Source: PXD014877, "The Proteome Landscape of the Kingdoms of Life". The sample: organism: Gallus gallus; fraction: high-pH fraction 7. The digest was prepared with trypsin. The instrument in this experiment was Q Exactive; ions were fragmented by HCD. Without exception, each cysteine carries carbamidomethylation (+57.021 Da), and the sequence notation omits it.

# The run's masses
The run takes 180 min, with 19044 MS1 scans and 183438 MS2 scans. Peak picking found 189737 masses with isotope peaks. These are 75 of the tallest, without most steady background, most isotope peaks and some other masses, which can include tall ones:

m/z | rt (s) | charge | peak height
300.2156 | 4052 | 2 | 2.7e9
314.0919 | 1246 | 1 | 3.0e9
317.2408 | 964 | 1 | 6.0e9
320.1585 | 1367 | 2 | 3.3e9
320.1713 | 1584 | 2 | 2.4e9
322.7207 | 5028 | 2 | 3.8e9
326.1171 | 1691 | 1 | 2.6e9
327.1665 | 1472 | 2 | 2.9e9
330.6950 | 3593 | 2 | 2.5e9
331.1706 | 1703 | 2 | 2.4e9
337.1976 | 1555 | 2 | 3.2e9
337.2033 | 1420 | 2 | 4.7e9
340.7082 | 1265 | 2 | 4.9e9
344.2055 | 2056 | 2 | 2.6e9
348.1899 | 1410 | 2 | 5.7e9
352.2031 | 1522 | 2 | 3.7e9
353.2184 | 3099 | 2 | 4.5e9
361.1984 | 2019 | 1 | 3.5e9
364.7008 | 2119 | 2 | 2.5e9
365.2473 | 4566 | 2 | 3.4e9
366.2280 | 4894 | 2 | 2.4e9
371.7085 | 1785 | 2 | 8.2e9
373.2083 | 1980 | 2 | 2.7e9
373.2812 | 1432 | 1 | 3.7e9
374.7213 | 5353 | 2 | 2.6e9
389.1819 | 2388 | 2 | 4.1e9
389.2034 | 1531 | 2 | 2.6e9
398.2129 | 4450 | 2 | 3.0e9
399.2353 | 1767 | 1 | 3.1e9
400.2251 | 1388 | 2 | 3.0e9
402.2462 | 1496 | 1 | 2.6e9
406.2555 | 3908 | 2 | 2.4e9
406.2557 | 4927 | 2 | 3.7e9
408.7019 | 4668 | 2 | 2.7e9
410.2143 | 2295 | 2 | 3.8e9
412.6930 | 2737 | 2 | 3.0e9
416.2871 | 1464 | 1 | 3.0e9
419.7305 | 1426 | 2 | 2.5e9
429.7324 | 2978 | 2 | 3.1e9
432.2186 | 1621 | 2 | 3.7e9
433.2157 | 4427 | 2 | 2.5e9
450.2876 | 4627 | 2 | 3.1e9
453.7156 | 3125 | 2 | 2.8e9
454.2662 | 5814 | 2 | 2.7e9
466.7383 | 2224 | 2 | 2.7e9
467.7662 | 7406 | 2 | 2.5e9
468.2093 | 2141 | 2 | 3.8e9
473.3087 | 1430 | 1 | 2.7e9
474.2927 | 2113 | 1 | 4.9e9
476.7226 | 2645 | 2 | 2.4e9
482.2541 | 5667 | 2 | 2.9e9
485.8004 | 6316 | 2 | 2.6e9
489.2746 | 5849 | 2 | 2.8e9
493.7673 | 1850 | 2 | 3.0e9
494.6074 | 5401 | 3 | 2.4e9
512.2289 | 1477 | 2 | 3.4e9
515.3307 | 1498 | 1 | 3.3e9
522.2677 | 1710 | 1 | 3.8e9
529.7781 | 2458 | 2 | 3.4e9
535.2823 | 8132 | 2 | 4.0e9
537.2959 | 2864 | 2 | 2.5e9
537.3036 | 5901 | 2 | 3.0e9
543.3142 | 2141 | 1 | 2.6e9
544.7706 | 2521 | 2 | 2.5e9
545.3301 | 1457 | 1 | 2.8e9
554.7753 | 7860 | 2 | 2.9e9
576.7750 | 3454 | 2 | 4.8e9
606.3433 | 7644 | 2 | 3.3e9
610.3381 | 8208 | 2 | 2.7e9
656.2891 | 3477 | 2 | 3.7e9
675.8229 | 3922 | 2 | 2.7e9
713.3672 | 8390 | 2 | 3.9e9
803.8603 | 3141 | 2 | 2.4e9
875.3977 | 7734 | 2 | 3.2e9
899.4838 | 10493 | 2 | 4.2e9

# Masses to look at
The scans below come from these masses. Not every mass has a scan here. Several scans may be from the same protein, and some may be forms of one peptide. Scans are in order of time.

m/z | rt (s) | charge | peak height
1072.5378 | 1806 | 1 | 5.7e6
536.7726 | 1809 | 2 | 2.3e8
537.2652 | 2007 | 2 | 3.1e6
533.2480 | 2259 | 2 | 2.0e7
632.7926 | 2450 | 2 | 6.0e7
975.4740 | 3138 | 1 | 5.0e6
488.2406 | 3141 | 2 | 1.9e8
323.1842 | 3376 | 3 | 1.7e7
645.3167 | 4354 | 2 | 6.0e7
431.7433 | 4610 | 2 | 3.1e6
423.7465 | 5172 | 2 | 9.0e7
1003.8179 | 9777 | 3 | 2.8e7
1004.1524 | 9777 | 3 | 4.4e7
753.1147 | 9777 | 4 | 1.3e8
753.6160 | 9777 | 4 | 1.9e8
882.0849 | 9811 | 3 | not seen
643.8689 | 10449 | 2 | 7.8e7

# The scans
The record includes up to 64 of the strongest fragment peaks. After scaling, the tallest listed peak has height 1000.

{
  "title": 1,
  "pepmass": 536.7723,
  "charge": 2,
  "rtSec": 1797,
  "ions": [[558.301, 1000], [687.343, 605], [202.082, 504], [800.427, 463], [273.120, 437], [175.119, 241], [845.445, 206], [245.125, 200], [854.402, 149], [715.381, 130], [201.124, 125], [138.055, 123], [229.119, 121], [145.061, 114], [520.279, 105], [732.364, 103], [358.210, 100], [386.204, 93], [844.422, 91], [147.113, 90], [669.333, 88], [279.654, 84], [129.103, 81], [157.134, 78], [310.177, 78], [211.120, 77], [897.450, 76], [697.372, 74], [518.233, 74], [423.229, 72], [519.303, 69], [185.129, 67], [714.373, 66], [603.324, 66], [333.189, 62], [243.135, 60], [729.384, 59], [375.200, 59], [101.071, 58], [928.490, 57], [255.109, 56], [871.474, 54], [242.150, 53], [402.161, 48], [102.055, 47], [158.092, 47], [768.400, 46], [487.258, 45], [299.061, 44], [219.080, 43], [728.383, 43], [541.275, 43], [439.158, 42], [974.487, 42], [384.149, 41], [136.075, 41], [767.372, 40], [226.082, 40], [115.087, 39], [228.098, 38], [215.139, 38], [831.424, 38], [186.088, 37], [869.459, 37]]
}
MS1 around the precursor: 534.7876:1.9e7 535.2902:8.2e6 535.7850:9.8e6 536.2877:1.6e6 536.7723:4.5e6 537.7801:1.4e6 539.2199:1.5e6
ID: SGGAIEPQGTR [almost certain]
Identified fragments:
m/z 175.119: y1
m/z 333.189: y3
m/z 558.301: y5
m/z 279.654: y5^2
m/z 687.343: y6
m/z 800.427: y7
m/z 928.490: y9
m/z 145.061: b2
m/z 202.082: b3
m/z 273.120: b4
m/z 386.204: b5
m/z 158.092: y1-NH3
m/z 541.275: y5-NH3
m/z 669.333: y6-H2O
m/z 255.109: b4-H2O
m/z 245.125: a4
m/z 358.210: a5
m/z 157.134: internal AI-CO
m/z 185.129: internal AI
m/z 186.088: internal QG
m/z 215.139: internal IE-CO
m/z 242.150: internal GAI
m/z 243.135: internal IE
m/z 101.071: immonium Q
m/z 102.055: immonium E

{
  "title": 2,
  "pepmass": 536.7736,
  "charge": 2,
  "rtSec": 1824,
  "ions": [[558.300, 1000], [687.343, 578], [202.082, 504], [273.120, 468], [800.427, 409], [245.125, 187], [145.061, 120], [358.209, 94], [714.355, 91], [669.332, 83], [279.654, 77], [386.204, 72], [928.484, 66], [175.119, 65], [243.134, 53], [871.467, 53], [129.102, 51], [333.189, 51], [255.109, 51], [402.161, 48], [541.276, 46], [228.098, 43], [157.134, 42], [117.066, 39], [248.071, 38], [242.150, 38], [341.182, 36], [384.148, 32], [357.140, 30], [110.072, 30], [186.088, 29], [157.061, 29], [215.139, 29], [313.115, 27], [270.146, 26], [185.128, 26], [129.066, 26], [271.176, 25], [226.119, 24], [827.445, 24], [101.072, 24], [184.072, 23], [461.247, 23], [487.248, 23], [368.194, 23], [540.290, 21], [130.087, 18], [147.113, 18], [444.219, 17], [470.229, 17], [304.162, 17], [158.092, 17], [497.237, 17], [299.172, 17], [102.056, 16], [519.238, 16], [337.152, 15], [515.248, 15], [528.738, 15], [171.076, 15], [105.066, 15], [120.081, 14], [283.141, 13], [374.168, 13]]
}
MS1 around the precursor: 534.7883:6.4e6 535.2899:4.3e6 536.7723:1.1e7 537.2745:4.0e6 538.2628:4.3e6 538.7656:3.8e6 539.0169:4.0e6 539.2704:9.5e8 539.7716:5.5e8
The same precursor as scan 1 and at about the same time. The peaks in common include that scan's b5, y1, y3, y5, y5^2, y6, y7 and y9.
ID: SGGAIEPQGTR [almost certain]
Identified fragments:
m/z 175.119: y1
m/z 333.189: y3
m/z 461.247: y4
m/z 558.300: y5
m/z 279.654: y5^2
m/z 687.343: y6
m/z 800.427: y7
m/z 871.467: y8
m/z 928.484: y9
m/z 145.061: b2
m/z 202.082: b3
m/z 273.120: b4
m/z 386.204: b5
m/z 515.248: b6
m/z 158.092: y1-NH3
m/z 444.219: y4-NH3
m/z 540.290: y5-H2O
m/z 541.276: y5-NH3
m/z 669.332: y6-H2O
m/z 184.072: b3-H2O
m/z 255.109: b4-H2O
m/z 368.194: b5-H2O
m/z 497.237: b6-H2O
m/z 117.066: a2
m/z 245.125: a4
m/z 358.209: a5
m/z 487.248: a6
m/z 129.066: internal GA
m/z 157.134: internal AI-CO
m/z 185.128: internal AI
m/z 186.088: internal QG
m/z 215.139: internal IE-CO
m/z 226.119: internal PQ
m/z 242.150: internal GAI
m/z 243.134: internal IE
m/z 283.141: internal PQG
m/z 299.172: internal GGAI
m/z 101.072: immonium Q
m/z 102.056: immonium E

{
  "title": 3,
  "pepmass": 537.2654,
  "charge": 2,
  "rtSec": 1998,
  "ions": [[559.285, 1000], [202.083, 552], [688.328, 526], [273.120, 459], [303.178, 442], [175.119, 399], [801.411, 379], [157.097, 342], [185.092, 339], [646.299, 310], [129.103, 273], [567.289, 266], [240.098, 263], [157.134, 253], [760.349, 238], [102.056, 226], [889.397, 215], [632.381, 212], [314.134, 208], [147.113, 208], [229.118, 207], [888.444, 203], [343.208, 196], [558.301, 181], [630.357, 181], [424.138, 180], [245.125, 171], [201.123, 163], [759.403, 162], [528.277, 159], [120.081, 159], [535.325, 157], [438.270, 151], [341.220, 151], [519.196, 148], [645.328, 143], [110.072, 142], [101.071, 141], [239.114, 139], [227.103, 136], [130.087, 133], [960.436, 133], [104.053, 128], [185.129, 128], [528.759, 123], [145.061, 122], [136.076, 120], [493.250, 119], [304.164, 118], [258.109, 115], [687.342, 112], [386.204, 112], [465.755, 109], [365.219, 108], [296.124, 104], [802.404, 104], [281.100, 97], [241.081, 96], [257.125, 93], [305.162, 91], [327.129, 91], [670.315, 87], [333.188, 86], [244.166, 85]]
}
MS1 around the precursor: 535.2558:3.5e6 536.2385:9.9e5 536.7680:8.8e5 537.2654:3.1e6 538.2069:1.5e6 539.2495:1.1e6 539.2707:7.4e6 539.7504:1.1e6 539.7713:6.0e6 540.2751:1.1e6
Relative to scan 2, this peptide measures about 0.98 Da heavier. Recurring here: scan 2's b2, b3, b4, b5, y1 and y3. Shifted by that mass: that scan's y5 to 559.285, y6 to 688.328, y7 to 801.411.
ID: SGGAIEPQ(deam)GTR [almost certain]
Identified fragments:
m/z 175.119: y1
m/z 333.188: y3
m/z 559.285: y5
m/z 688.328: y6
m/z 801.411: y7
m/z 145.061: b2
m/z 202.083: b3
m/z 273.120: b4
m/z 386.204: b5
m/z 670.315: y6-H2O
m/z 245.125: a4
m/z 102.056: immonium E

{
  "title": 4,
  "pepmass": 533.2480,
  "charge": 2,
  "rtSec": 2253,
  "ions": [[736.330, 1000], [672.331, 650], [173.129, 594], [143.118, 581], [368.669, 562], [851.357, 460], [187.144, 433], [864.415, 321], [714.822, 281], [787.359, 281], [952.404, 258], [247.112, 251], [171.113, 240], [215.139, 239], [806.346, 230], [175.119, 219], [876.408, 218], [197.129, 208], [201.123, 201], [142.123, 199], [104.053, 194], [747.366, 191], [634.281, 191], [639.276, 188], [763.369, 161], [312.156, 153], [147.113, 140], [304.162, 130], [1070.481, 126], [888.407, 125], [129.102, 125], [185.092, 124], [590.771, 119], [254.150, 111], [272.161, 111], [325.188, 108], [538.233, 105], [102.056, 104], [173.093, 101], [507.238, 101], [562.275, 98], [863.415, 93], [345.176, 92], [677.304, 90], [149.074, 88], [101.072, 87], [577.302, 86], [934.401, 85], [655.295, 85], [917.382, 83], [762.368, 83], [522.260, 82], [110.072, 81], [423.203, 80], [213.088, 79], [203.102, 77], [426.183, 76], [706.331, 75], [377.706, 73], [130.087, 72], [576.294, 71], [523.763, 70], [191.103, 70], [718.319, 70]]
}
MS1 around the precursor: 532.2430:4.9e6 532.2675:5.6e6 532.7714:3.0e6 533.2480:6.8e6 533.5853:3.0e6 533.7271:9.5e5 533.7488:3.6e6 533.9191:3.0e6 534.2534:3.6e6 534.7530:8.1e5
ID: ITDPTDM(ox)TR [almost certain]
Identified fragments:
m/z 175.119: y1
m/z 423.203: y3
m/z 538.233: y4
m/z 639.276: y5
m/z 736.330: y6
m/z 368.669: y6^2
m/z 851.357: y7
m/z 426.183: y7^2
m/z 952.404: y8
m/z 215.139: b2
m/z 672.331: y6-CH4SO
m/z 718.319: y6-H2O
m/z 787.359: y7-CH4SO
m/z 888.407: y8-CH4SO
m/z 934.401: y8-H2O
m/z 197.129: b2-H2O
m/z 312.156: b3-H2O
m/z 187.144: a2
m/z 104.053: immonium M
Likely also present: AVTEQGHELSNEER/3 at m/z 533.59, with b2 171.113, b3 272.161, y2 304.162, y5 634.281, y6 747.366, y7 876.408, y9 1070.481

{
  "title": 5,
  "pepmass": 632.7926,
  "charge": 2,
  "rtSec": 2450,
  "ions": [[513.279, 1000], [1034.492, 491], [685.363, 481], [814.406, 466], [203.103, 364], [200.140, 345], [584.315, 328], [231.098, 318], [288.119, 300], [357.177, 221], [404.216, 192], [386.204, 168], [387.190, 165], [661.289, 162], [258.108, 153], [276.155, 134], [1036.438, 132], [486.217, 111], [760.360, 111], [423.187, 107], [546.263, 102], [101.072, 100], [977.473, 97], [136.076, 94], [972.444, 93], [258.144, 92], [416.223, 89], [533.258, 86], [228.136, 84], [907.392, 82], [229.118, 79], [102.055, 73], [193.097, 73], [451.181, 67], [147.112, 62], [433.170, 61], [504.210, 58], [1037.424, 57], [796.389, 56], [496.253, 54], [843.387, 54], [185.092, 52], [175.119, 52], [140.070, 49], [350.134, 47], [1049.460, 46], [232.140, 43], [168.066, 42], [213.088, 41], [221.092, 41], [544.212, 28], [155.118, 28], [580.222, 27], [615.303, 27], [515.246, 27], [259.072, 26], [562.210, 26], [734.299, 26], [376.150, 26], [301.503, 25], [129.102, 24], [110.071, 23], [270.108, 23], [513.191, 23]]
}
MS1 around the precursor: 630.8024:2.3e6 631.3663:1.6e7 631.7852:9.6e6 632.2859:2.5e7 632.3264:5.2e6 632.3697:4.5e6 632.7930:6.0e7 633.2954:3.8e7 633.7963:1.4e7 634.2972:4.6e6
ID: TEGYETAPPSGR [almost certain]
Identified fragments:
m/z 175.119: y1
m/z 232.140: y2
m/z 416.223: y4
m/z 513.279: y5
m/z 584.315: y6
m/z 685.363: y7
m/z 814.406: y8
m/z 977.473: y9
m/z 1034.492: y10
m/z 231.098: b2
m/z 288.119: b3
m/z 451.181: b4
m/z 580.222: b5
m/z 496.253: y5-NH3
m/z 796.389: y8-H2O
m/z 213.088: b2-H2O
m/z 270.108: b3-H2O
m/z 433.170: b4-H2O
m/z 562.210: b5-H2O
m/z 734.299: b7-H2O
m/z 203.103: a2
m/z 423.187: a4
m/z 185.092: internal PS
m/z 193.097: internal GY-CO
m/z 221.092: internal GY
m/z 350.134: internal EGY
m/z 102.055: immonium E
m/z 136.076: immonium Y

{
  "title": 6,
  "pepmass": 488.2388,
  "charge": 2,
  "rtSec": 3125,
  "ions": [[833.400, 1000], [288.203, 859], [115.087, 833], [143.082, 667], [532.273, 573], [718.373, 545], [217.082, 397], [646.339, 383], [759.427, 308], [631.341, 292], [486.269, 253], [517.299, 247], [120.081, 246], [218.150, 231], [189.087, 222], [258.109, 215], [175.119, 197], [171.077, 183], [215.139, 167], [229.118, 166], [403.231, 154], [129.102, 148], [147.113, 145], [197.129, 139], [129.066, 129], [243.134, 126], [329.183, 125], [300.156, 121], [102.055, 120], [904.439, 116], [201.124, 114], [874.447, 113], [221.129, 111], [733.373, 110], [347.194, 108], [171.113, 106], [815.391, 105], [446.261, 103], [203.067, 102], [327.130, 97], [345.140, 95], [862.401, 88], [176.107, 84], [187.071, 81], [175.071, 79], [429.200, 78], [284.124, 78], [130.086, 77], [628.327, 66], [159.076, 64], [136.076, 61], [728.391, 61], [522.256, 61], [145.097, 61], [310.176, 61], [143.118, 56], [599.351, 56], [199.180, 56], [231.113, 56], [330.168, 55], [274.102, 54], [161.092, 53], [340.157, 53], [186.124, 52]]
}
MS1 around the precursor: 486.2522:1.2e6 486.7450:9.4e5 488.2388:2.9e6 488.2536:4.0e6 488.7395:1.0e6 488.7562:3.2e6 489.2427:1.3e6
ID: AADSVEDLR [almost certain]
Identified fragments:
m/z 175.119: y1
m/z 288.203: y2
m/z 403.231: y3
m/z 532.273: y4
m/z 631.341: y5
m/z 718.373: y6
m/z 833.400: y7
m/z 904.439: y8
m/z 143.082: b2
m/z 258.109: b3
m/z 345.140: b4
m/z 815.391: y7-H2O
m/z 327.130: b4-H2O
m/z 115.087: a2
m/z 159.076: internal AD-CO
m/z 175.071: internal DS-CO
m/z 187.071: internal AD
m/z 201.124: internal VE-CO
m/z 203.067: internal DS
m/z 229.118: internal VE
m/z 274.102: internal ADS
m/z 102.055: immonium E

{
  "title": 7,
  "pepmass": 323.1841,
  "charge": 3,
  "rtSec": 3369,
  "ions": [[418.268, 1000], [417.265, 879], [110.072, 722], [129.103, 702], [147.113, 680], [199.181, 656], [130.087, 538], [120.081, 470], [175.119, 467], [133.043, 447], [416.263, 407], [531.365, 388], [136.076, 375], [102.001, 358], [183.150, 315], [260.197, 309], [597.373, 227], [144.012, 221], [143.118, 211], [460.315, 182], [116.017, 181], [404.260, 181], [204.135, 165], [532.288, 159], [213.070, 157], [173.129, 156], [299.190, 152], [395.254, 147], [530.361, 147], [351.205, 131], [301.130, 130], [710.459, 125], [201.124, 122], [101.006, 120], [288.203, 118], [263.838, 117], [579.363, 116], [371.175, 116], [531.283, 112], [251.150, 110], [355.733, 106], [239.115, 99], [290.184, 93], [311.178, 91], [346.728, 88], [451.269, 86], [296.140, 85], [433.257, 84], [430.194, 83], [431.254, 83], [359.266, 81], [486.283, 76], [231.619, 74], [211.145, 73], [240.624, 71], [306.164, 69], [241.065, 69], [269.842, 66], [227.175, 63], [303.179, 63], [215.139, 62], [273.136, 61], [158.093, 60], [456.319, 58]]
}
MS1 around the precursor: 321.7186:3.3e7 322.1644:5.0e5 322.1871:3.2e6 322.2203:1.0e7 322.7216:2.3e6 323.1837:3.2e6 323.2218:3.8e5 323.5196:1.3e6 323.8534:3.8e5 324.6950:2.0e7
ID: CPLHTVLK [almost certain]
Identified fragments:
m/z 147.113: y1
m/z 260.197: y2
m/z 359.266: y3
m/z 460.315: y4
m/z 597.373: y5
m/z 299.190: y5^2
m/z 710.459: y6
m/z 355.733: y6^2
m/z 404.260: y7^2
m/z 269.842: y7^3
m/z 371.175: b3
m/z 129.103: y1-H2O
m/z 130.087: y1-NH3
m/z 579.363: y5-H2O
m/z 290.184: y5-H2O^2
m/z 346.728: y6-H2O^2
m/z 395.254: y7-H2O^2
m/z 296.140: b5-H2O^2
m/z 133.043: a1
m/z 451.269: internal LHTV
m/z 110.072: immonium H

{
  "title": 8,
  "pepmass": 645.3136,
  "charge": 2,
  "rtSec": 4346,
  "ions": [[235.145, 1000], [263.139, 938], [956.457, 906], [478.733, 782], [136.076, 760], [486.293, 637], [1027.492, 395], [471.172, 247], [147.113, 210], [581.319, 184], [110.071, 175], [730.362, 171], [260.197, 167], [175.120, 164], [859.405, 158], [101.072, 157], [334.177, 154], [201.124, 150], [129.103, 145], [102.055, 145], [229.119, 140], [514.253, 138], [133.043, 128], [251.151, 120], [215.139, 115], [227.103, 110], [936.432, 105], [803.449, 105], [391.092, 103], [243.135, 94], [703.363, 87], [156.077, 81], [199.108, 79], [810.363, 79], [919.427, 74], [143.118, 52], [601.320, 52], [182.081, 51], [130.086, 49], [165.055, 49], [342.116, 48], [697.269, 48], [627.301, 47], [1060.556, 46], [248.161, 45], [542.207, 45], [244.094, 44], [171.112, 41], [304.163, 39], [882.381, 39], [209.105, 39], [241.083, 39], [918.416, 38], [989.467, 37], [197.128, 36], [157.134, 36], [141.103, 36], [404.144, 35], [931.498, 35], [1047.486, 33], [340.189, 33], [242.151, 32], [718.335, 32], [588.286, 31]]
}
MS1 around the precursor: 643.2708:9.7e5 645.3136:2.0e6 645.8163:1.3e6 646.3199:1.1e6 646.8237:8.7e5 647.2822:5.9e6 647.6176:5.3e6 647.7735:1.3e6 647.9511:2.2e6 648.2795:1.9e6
ID: VYAPEEDPELK [almost certain]
Identified fragments:
m/z 147.113: y1
m/z 260.197: y2
m/z 486.293: y4
m/z 601.320: y5
m/z 730.362: y6
m/z 859.405: y7
m/z 956.457: y8
m/z 478.733: y8^2
m/z 1027.492: y9
m/z 514.253: y9^2
m/z 263.139: b2
m/z 334.177: b3
m/z 129.103: y1-H2O
m/z 130.086: y1-NH3
m/z 235.145: a2
m/z 199.108: internal PE-CO
m/z 215.139: internal EL-CO
m/z 227.103: internal PE
m/z 243.135: internal EL
m/z 340.189: internal PEL
m/z 471.172: internal PEED
m/z 697.269: internal PEEDPE
m/z 102.055: immonium E
m/z 136.076: immonium Y

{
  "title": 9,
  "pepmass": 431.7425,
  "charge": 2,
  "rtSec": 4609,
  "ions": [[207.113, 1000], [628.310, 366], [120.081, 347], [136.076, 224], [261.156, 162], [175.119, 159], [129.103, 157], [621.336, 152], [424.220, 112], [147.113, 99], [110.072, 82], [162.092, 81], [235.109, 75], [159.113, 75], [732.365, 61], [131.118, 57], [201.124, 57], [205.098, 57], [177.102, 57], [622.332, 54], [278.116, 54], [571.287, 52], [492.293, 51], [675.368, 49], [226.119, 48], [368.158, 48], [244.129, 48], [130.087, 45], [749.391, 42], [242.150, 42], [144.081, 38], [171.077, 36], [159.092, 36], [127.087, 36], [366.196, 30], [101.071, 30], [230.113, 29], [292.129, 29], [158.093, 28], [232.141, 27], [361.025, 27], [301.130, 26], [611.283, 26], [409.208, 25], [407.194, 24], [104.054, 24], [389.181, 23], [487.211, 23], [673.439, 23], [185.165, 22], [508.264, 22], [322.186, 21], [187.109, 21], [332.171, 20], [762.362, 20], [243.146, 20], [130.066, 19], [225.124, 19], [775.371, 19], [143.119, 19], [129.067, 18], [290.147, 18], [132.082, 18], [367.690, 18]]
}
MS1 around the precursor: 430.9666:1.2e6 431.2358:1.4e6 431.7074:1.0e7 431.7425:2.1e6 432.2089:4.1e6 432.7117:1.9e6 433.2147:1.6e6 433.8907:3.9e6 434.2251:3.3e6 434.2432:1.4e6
ID: LQEFLGR [about even]; or LQFIADR [less likely]; or LQELFGR [less likely]
More than one peptide fits the precursor and some of the fragments.
Identified fragments, taking the likeliest candidate:
m/z 175.119: y1
m/z 232.141: y2
m/z 492.293: y4
m/z 621.336: y5
m/z 749.391: y6
m/z 242.150: b2
m/z 158.093: y1-NH3
m/z 732.365: y6-NH3
m/z 366.196: y6-H2O^2
m/z 225.124: b2-NH3
m/z 101.071: immonium Q
m/z 120.081: immonium F

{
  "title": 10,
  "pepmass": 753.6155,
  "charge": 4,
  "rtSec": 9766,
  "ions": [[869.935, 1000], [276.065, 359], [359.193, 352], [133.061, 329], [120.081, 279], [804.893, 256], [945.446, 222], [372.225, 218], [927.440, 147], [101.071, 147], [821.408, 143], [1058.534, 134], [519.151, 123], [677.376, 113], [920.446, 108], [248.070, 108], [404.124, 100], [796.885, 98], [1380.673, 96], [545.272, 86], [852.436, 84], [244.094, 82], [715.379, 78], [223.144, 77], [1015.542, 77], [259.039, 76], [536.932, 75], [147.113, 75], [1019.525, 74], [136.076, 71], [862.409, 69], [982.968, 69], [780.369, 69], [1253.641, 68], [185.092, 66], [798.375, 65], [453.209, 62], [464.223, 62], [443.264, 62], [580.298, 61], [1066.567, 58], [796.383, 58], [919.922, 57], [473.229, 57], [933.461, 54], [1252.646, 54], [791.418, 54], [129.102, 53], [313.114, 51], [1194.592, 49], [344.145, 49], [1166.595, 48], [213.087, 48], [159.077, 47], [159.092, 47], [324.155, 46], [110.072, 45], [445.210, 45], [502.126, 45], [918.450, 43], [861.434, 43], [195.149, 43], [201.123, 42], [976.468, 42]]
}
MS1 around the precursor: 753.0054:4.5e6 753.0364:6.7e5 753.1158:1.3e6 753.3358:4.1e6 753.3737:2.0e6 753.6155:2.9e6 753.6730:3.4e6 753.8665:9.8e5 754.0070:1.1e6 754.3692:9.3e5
ID: EVHSPFTFIIDDPSGNSFVENPHAPQK at M+2 [almost certain]
Identified fragments:
m/z 147.113: y1
m/z 372.225: y3
m/z 443.264: y4
m/z 677.376: y6
m/z 791.418: y7
m/z 1019.525: y9
m/z 1166.595: y10
m/z 1253.641: y11
m/z 804.893: y15^2
m/z 536.932: y15^3
m/z 862.409: y16^2
m/z 919.922: y17^2
m/z 976.468: y18^2
m/z 453.209: b4
m/z 798.375: b7
m/z 945.446: b8
m/z 473.229: b8^2
m/z 1058.534: b9
m/z 129.102: y1-H2O
m/z 796.383: y15-NH3^2
m/z 780.369: b7-H2O
m/z 927.440: b8-H2O
m/z 464.223: b8-H2O^2
m/z 201.123: a2
m/z 344.145: internal IDD
m/z 101.071: immonium Q
m/z 110.072: immonium H
m/z 120.081: immonium F
m/z 796.885: y15-NH3^2 13C

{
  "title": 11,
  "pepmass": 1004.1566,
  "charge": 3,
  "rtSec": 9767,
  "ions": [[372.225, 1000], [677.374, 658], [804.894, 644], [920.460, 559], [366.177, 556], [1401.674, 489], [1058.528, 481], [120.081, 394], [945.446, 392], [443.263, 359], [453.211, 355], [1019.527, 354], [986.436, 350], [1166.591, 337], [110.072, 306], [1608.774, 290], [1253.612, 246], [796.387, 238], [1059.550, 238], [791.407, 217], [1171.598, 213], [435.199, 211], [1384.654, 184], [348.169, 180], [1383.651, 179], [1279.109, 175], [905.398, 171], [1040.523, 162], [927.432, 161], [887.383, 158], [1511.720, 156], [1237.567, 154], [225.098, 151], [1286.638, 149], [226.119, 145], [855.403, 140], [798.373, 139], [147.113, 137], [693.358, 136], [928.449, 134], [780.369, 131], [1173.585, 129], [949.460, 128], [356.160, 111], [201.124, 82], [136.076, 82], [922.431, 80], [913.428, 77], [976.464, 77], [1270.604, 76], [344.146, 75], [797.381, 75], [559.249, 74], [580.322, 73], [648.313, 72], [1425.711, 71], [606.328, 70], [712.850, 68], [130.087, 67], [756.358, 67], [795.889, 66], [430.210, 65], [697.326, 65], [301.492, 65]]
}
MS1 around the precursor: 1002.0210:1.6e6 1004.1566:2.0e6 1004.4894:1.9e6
ID: EVHSPFTFIIDDPSGNSFVENPHAPQK at M+1 [almost certain]
Identified fragments:
m/z 147.113: y1
m/z 372.225: y3
m/z 443.263: y4
m/z 580.322: y5
m/z 677.374: y6
m/z 791.407: y7
m/z 920.460: y8
m/z 1019.527: y9
m/z 1166.591: y10
m/z 1253.612: y11
m/z 712.850: y13^2
m/z 1511.720: y14
m/z 756.358: y14^2
m/z 1608.774: y15
m/z 804.894: y15^2
m/z 976.464: y18^2
m/z 1279.109: y23^2
m/z 366.177: b3
m/z 453.211: b4
m/z 697.326: b6
m/z 798.373: b7
m/z 945.446: b8
m/z 1058.528: b9
m/z 1171.598: b10
m/z 1286.638: b11
m/z 1401.674: b12
m/z 922.431: b17^2
m/z 130.087: y1-NH3
m/z 795.889: y15-H2O^2
m/z 796.387: y15-NH3^2
m/z 1270.604: y23-NH3^2
m/z 348.169: b3-H2O
m/z 435.199: b4-H2O
m/z 780.369: b7-H2O
m/z 927.432: b8-H2O
m/z 1040.523: b9-H2O
m/z 1383.651: b12-H2O
m/z 913.428: b17-H2O^2
m/z 201.124: a2
m/z 225.098: internal HS
m/z 226.119: internal PQ
m/z 344.146: internal IDD
m/z 606.328: internal PFTFI
m/z 110.072: immonium H
m/z 120.081: immonium F
m/z 1384.654: b12-H2O 13C

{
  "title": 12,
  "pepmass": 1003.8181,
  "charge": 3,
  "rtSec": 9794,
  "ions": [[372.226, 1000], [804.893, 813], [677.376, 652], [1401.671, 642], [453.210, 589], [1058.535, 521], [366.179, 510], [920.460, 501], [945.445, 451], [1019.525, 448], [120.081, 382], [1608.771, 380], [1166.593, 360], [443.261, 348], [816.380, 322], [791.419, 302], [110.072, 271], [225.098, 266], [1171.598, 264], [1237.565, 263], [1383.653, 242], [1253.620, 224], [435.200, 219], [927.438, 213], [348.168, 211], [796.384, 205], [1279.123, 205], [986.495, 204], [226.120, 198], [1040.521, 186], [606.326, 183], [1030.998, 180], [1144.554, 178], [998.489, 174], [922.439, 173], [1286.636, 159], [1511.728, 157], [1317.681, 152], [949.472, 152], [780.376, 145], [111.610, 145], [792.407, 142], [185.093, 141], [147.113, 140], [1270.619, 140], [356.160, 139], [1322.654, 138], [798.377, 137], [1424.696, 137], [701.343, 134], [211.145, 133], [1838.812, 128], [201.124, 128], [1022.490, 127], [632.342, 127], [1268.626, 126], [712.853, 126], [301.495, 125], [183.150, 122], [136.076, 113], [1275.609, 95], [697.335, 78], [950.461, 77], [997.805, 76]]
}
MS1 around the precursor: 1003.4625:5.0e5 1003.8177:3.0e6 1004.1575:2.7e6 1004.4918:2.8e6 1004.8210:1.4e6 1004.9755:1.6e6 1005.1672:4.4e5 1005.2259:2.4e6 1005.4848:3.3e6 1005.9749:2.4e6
ID: EVHSPFTFIIDDPSGNSFVENPHAPQK [almost certain]
Identified fragments:
m/z 147.113: y1
m/z 372.226: y3
m/z 443.261: y4
m/z 677.376: y6
m/z 791.419: y7
m/z 920.460: y8
m/z 1019.525: y9
m/z 1166.593: y10
m/z 1253.620: y11
m/z 1424.696: y13
m/z 712.853: y13^2
m/z 1511.728: y14
m/z 1608.771: y15
m/z 804.893: y15^2
m/z 1838.812: y17
m/z 1279.123: y23^2
m/z 1322.654: y24^2
m/z 366.179: b3
m/z 453.210: b4
m/z 697.335: b6
m/z 798.377: b7
m/z 945.445: b8
m/z 1058.535: b9
m/z 1171.598: b10
m/z 1286.636: b11
m/z 1401.671: b12
m/z 701.343: b12^2
m/z 922.439: b17^2
m/z 796.384: y15-NH3^2
m/z 1270.619: y23-NH3^2
m/z 348.168: b3-H2O
m/z 435.200: b4-H2O
m/z 780.376: b7-H2O
m/z 927.438: b8-H2O
m/z 1040.521: b9-H2O
m/z 1268.626: b11-H2O
m/z 1383.653: b12-H2O
m/z 201.124: a2
m/z 997.805: precursor-H2O^3
m/z 185.093: internal SP
m/z 225.098: internal HS
m/z 226.120: internal PQ
m/z 356.160: internal PSGN
m/z 606.326: internal PFTFI
m/z 110.072: immonium H
m/z 120.081: immonium F

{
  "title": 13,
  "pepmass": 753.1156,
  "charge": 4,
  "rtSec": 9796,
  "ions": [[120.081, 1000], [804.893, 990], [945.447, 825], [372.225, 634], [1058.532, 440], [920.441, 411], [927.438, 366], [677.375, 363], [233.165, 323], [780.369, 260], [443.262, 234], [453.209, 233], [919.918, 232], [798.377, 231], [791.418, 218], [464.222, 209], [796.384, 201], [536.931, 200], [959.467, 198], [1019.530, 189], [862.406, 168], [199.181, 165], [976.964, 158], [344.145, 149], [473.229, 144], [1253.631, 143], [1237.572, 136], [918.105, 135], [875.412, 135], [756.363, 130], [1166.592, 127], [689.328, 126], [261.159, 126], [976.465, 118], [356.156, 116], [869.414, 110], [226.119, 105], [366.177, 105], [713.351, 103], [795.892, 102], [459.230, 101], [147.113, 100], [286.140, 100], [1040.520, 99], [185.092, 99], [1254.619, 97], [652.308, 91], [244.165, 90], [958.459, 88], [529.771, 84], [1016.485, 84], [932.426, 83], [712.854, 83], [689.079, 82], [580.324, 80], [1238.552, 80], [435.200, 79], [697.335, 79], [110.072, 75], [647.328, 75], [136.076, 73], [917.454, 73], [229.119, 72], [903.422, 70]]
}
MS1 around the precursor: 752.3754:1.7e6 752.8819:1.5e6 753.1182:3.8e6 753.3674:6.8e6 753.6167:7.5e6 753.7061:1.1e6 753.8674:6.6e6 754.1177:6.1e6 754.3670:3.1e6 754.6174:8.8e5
The same neutral mass as scan 12, in a different charge state and at about the same time. The peaks in common include that scan's y4, y6, y7, y9, y10, y11, y13^2 and y15^2.
ID: EVHSPFTFIIDDPSGNSFVENPHAPQK [almost certain]
Identified fragments:
m/z 147.113: y1
m/z 372.225: y3
m/z 443.262: y4
m/z 580.324: y5
m/z 677.375: y6
m/z 791.418: y7
m/z 1019.530: y9
m/z 1166.592: y10
m/z 1253.631: y11
m/z 712.854: y13^2
m/z 756.363: y14^2
m/z 804.893: y15^2
m/z 536.931: y15^3
m/z 862.406: y16^2
m/z 919.918: y17^2
m/z 976.465: y18^2
m/z 229.119: b2
m/z 366.177: b3
m/z 453.209: b4
m/z 697.335: b6
m/z 798.377: b7
m/z 945.447: b8
m/z 473.229: b8^2
m/z 1058.532: b9
m/z 529.771: b9^2
m/z 903.422: y8-NH3
m/z 795.892: y15-H2O^2
m/z 796.384: y15-NH3^2
m/z 435.200: b4-H2O
m/z 780.369: b7-H2O
m/z 927.438: b8-H2O
m/z 464.222: b8-H2O^2
m/z 1040.520: b9-H2O
m/z 917.454: a8
m/z 185.092: internal SP
m/z 226.119: internal PQ
m/z 233.165: internal FI-CO
m/z 261.159: internal FI
m/z 344.145: internal IDD
m/z 356.156: internal PSGN
m/z 110.072: immonium H
m/z 120.081: immonium F
m/z 713.351: y13^2 13C
m/z 976.964: y18^2 13C

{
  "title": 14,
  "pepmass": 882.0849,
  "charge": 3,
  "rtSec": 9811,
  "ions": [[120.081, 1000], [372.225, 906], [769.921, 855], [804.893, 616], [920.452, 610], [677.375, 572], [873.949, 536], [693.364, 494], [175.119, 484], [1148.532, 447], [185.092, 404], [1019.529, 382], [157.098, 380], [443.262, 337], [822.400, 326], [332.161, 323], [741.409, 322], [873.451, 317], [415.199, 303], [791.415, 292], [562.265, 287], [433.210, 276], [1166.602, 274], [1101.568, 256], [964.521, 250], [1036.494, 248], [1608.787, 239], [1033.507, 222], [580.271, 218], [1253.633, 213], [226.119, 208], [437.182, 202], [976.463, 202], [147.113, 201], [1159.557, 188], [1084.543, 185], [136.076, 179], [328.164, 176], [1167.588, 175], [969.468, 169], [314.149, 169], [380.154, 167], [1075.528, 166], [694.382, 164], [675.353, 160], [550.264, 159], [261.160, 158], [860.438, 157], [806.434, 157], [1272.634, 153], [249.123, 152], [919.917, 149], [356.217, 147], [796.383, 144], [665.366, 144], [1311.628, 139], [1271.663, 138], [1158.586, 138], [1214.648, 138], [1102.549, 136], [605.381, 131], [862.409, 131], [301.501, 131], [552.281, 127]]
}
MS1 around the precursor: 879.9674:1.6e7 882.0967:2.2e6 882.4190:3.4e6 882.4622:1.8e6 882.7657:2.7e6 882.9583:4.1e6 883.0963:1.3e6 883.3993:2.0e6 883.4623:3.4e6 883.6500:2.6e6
Against scan 12, this peptide measures about 365.20 Da lighter. The peaks in common include that scan's y6, y7, y8, y9, y10, y11, y15 and y15^2. Moved by the same mass: that scan's b12 to 1036.494 (b9 here).
ID: SPFTFIIDDPSGNSFVENPHAPQK [highly likely]
Identified fragments:
m/z 147.113: y1
m/z 372.225: y3
m/z 443.262: y4
m/z 677.375: y6
m/z 791.415: y7
m/z 920.452: y8
m/z 1019.529: y9
m/z 1166.602: y10
m/z 1253.633: y11
m/z 1608.787: y15
m/z 804.893: y15^2
m/z 862.409: y16^2
m/z 919.917: y17^2
m/z 976.463: y18^2
m/z 185.092: b2
m/z 332.161: b3
m/z 433.210: b4
m/z 580.271: b5
m/z 693.364: b6
m/z 1036.494: b9
m/z 796.383: y15-NH3^2
m/z 314.149: b3-H2O
m/z 415.199: b4-H2O
m/z 562.265: b5-H2O
m/z 675.353: b6-H2O
m/z 157.098: a2
m/z 552.281: a5
m/z 665.366: a6
m/z 226.119: internal PQ
m/z 249.123: internal FT
m/z 261.160: internal FI
m/z 120.081: immonium F

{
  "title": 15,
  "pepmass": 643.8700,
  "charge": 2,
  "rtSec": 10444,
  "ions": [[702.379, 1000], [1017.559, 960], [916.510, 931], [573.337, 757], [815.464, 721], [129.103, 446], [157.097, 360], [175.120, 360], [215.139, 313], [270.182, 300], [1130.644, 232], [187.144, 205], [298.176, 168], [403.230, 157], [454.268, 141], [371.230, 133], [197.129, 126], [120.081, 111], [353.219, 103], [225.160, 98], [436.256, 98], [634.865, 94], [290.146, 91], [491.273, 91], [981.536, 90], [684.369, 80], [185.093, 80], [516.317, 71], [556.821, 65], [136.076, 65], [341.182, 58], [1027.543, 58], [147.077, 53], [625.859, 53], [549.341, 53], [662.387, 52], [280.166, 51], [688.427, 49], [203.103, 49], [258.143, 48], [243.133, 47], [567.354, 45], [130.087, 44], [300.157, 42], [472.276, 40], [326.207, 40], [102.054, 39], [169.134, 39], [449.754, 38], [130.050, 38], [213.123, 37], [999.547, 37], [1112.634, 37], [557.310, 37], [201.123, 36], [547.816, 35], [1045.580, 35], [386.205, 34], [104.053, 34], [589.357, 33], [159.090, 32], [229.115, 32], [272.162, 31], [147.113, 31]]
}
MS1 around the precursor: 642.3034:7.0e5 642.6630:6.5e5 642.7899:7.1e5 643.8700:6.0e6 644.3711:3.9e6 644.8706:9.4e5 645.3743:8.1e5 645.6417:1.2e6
ID: GVLTTIEGIIDR [almost certain]
Identified fragments:
m/z 175.120: y1
m/z 290.146: y2
m/z 403.230: y3
m/z 516.317: y4
m/z 573.337: y5
m/z 702.379: y6
m/z 815.464: y7
m/z 916.510: y8
m/z 1017.559: y9
m/z 1130.644: y10
m/z 157.097: b2
m/z 270.182: b3
m/z 371.230: b4
m/z 472.276: b5
m/z 386.205: y3-NH3
m/z 684.369: y6-H2O
m/z 449.754: y8-H2O^2
m/z 999.547: y9-H2O
m/z 556.821: y10-H2O^2
m/z 557.310: y10-NH3^2
m/z 353.219: b4-H2O
m/z 454.268: b5-H2O
m/z 567.354: b6-H2O
m/z 129.103: a2
m/z 634.865: precursor-H2O^2
m/z 185.093: internal TT-H2O
m/z 187.144: internal LT-CO
m/z 197.129: internal LT-H2O
m/z 203.103: internal TT
m/z 215.139: internal LT
m/z 243.133: internal IE
m/z 300.157: internal IEG
m/z 102.054: immonium E

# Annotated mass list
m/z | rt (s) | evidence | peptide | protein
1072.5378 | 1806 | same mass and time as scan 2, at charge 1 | SGGAIEPQGTR | ZPR1
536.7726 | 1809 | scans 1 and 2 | SGGAIEPQGTR | ZPR1
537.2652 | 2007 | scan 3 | SGGAIEPQ(deam)GTR | ZPR1
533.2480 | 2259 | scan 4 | ITDPTDM(ox)TR | ZPR1
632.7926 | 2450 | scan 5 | TEGYETAPPSGR | ZPR1
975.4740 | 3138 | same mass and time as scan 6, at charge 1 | AADSVEDLR | ZPR1
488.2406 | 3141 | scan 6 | AADSVEDLR | ZPR1
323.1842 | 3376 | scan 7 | CPLHTVLK | PFKFB3 (or a close relative)
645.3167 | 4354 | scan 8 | VYAPEEDPELK | ZPR1
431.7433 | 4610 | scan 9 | LQEFLGR (uncertain) | ZPR1, if the peptide is right
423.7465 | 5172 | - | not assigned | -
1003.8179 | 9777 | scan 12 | EVHSPFTFIIDDPSGNSFVENPHAPQK | ZPR1
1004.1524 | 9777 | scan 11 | EVHSPFTFIIDDPSGNSFVENPHAPQK at M+1 | ZPR1
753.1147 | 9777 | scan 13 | EVHSPFTFIIDDPSGNSFVENPHAPQK | ZPR1
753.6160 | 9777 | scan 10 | EVHSPFTFIIDDPSGNSFVENPHAPQK at M+2 | ZPR1
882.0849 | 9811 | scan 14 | SPFTFIIDDPSGNSFVENPHAPQK | ZPR1
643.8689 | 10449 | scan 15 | GVLTTIEGIIDR | ZPR1

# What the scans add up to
- Scans 1, 2, 3, 4, 5, 6, 8, 10, 11, 12, 13, 14 and 15: 8 peptides of ZPR1 zinc finger (ZPR1, A0A8V0ZZK0). These scans cover residues 180-191, 226-252, 282-290, 341-351, 356-364, 458-468 and 489-500 of its 500 residues. Scan 9 may belong here too.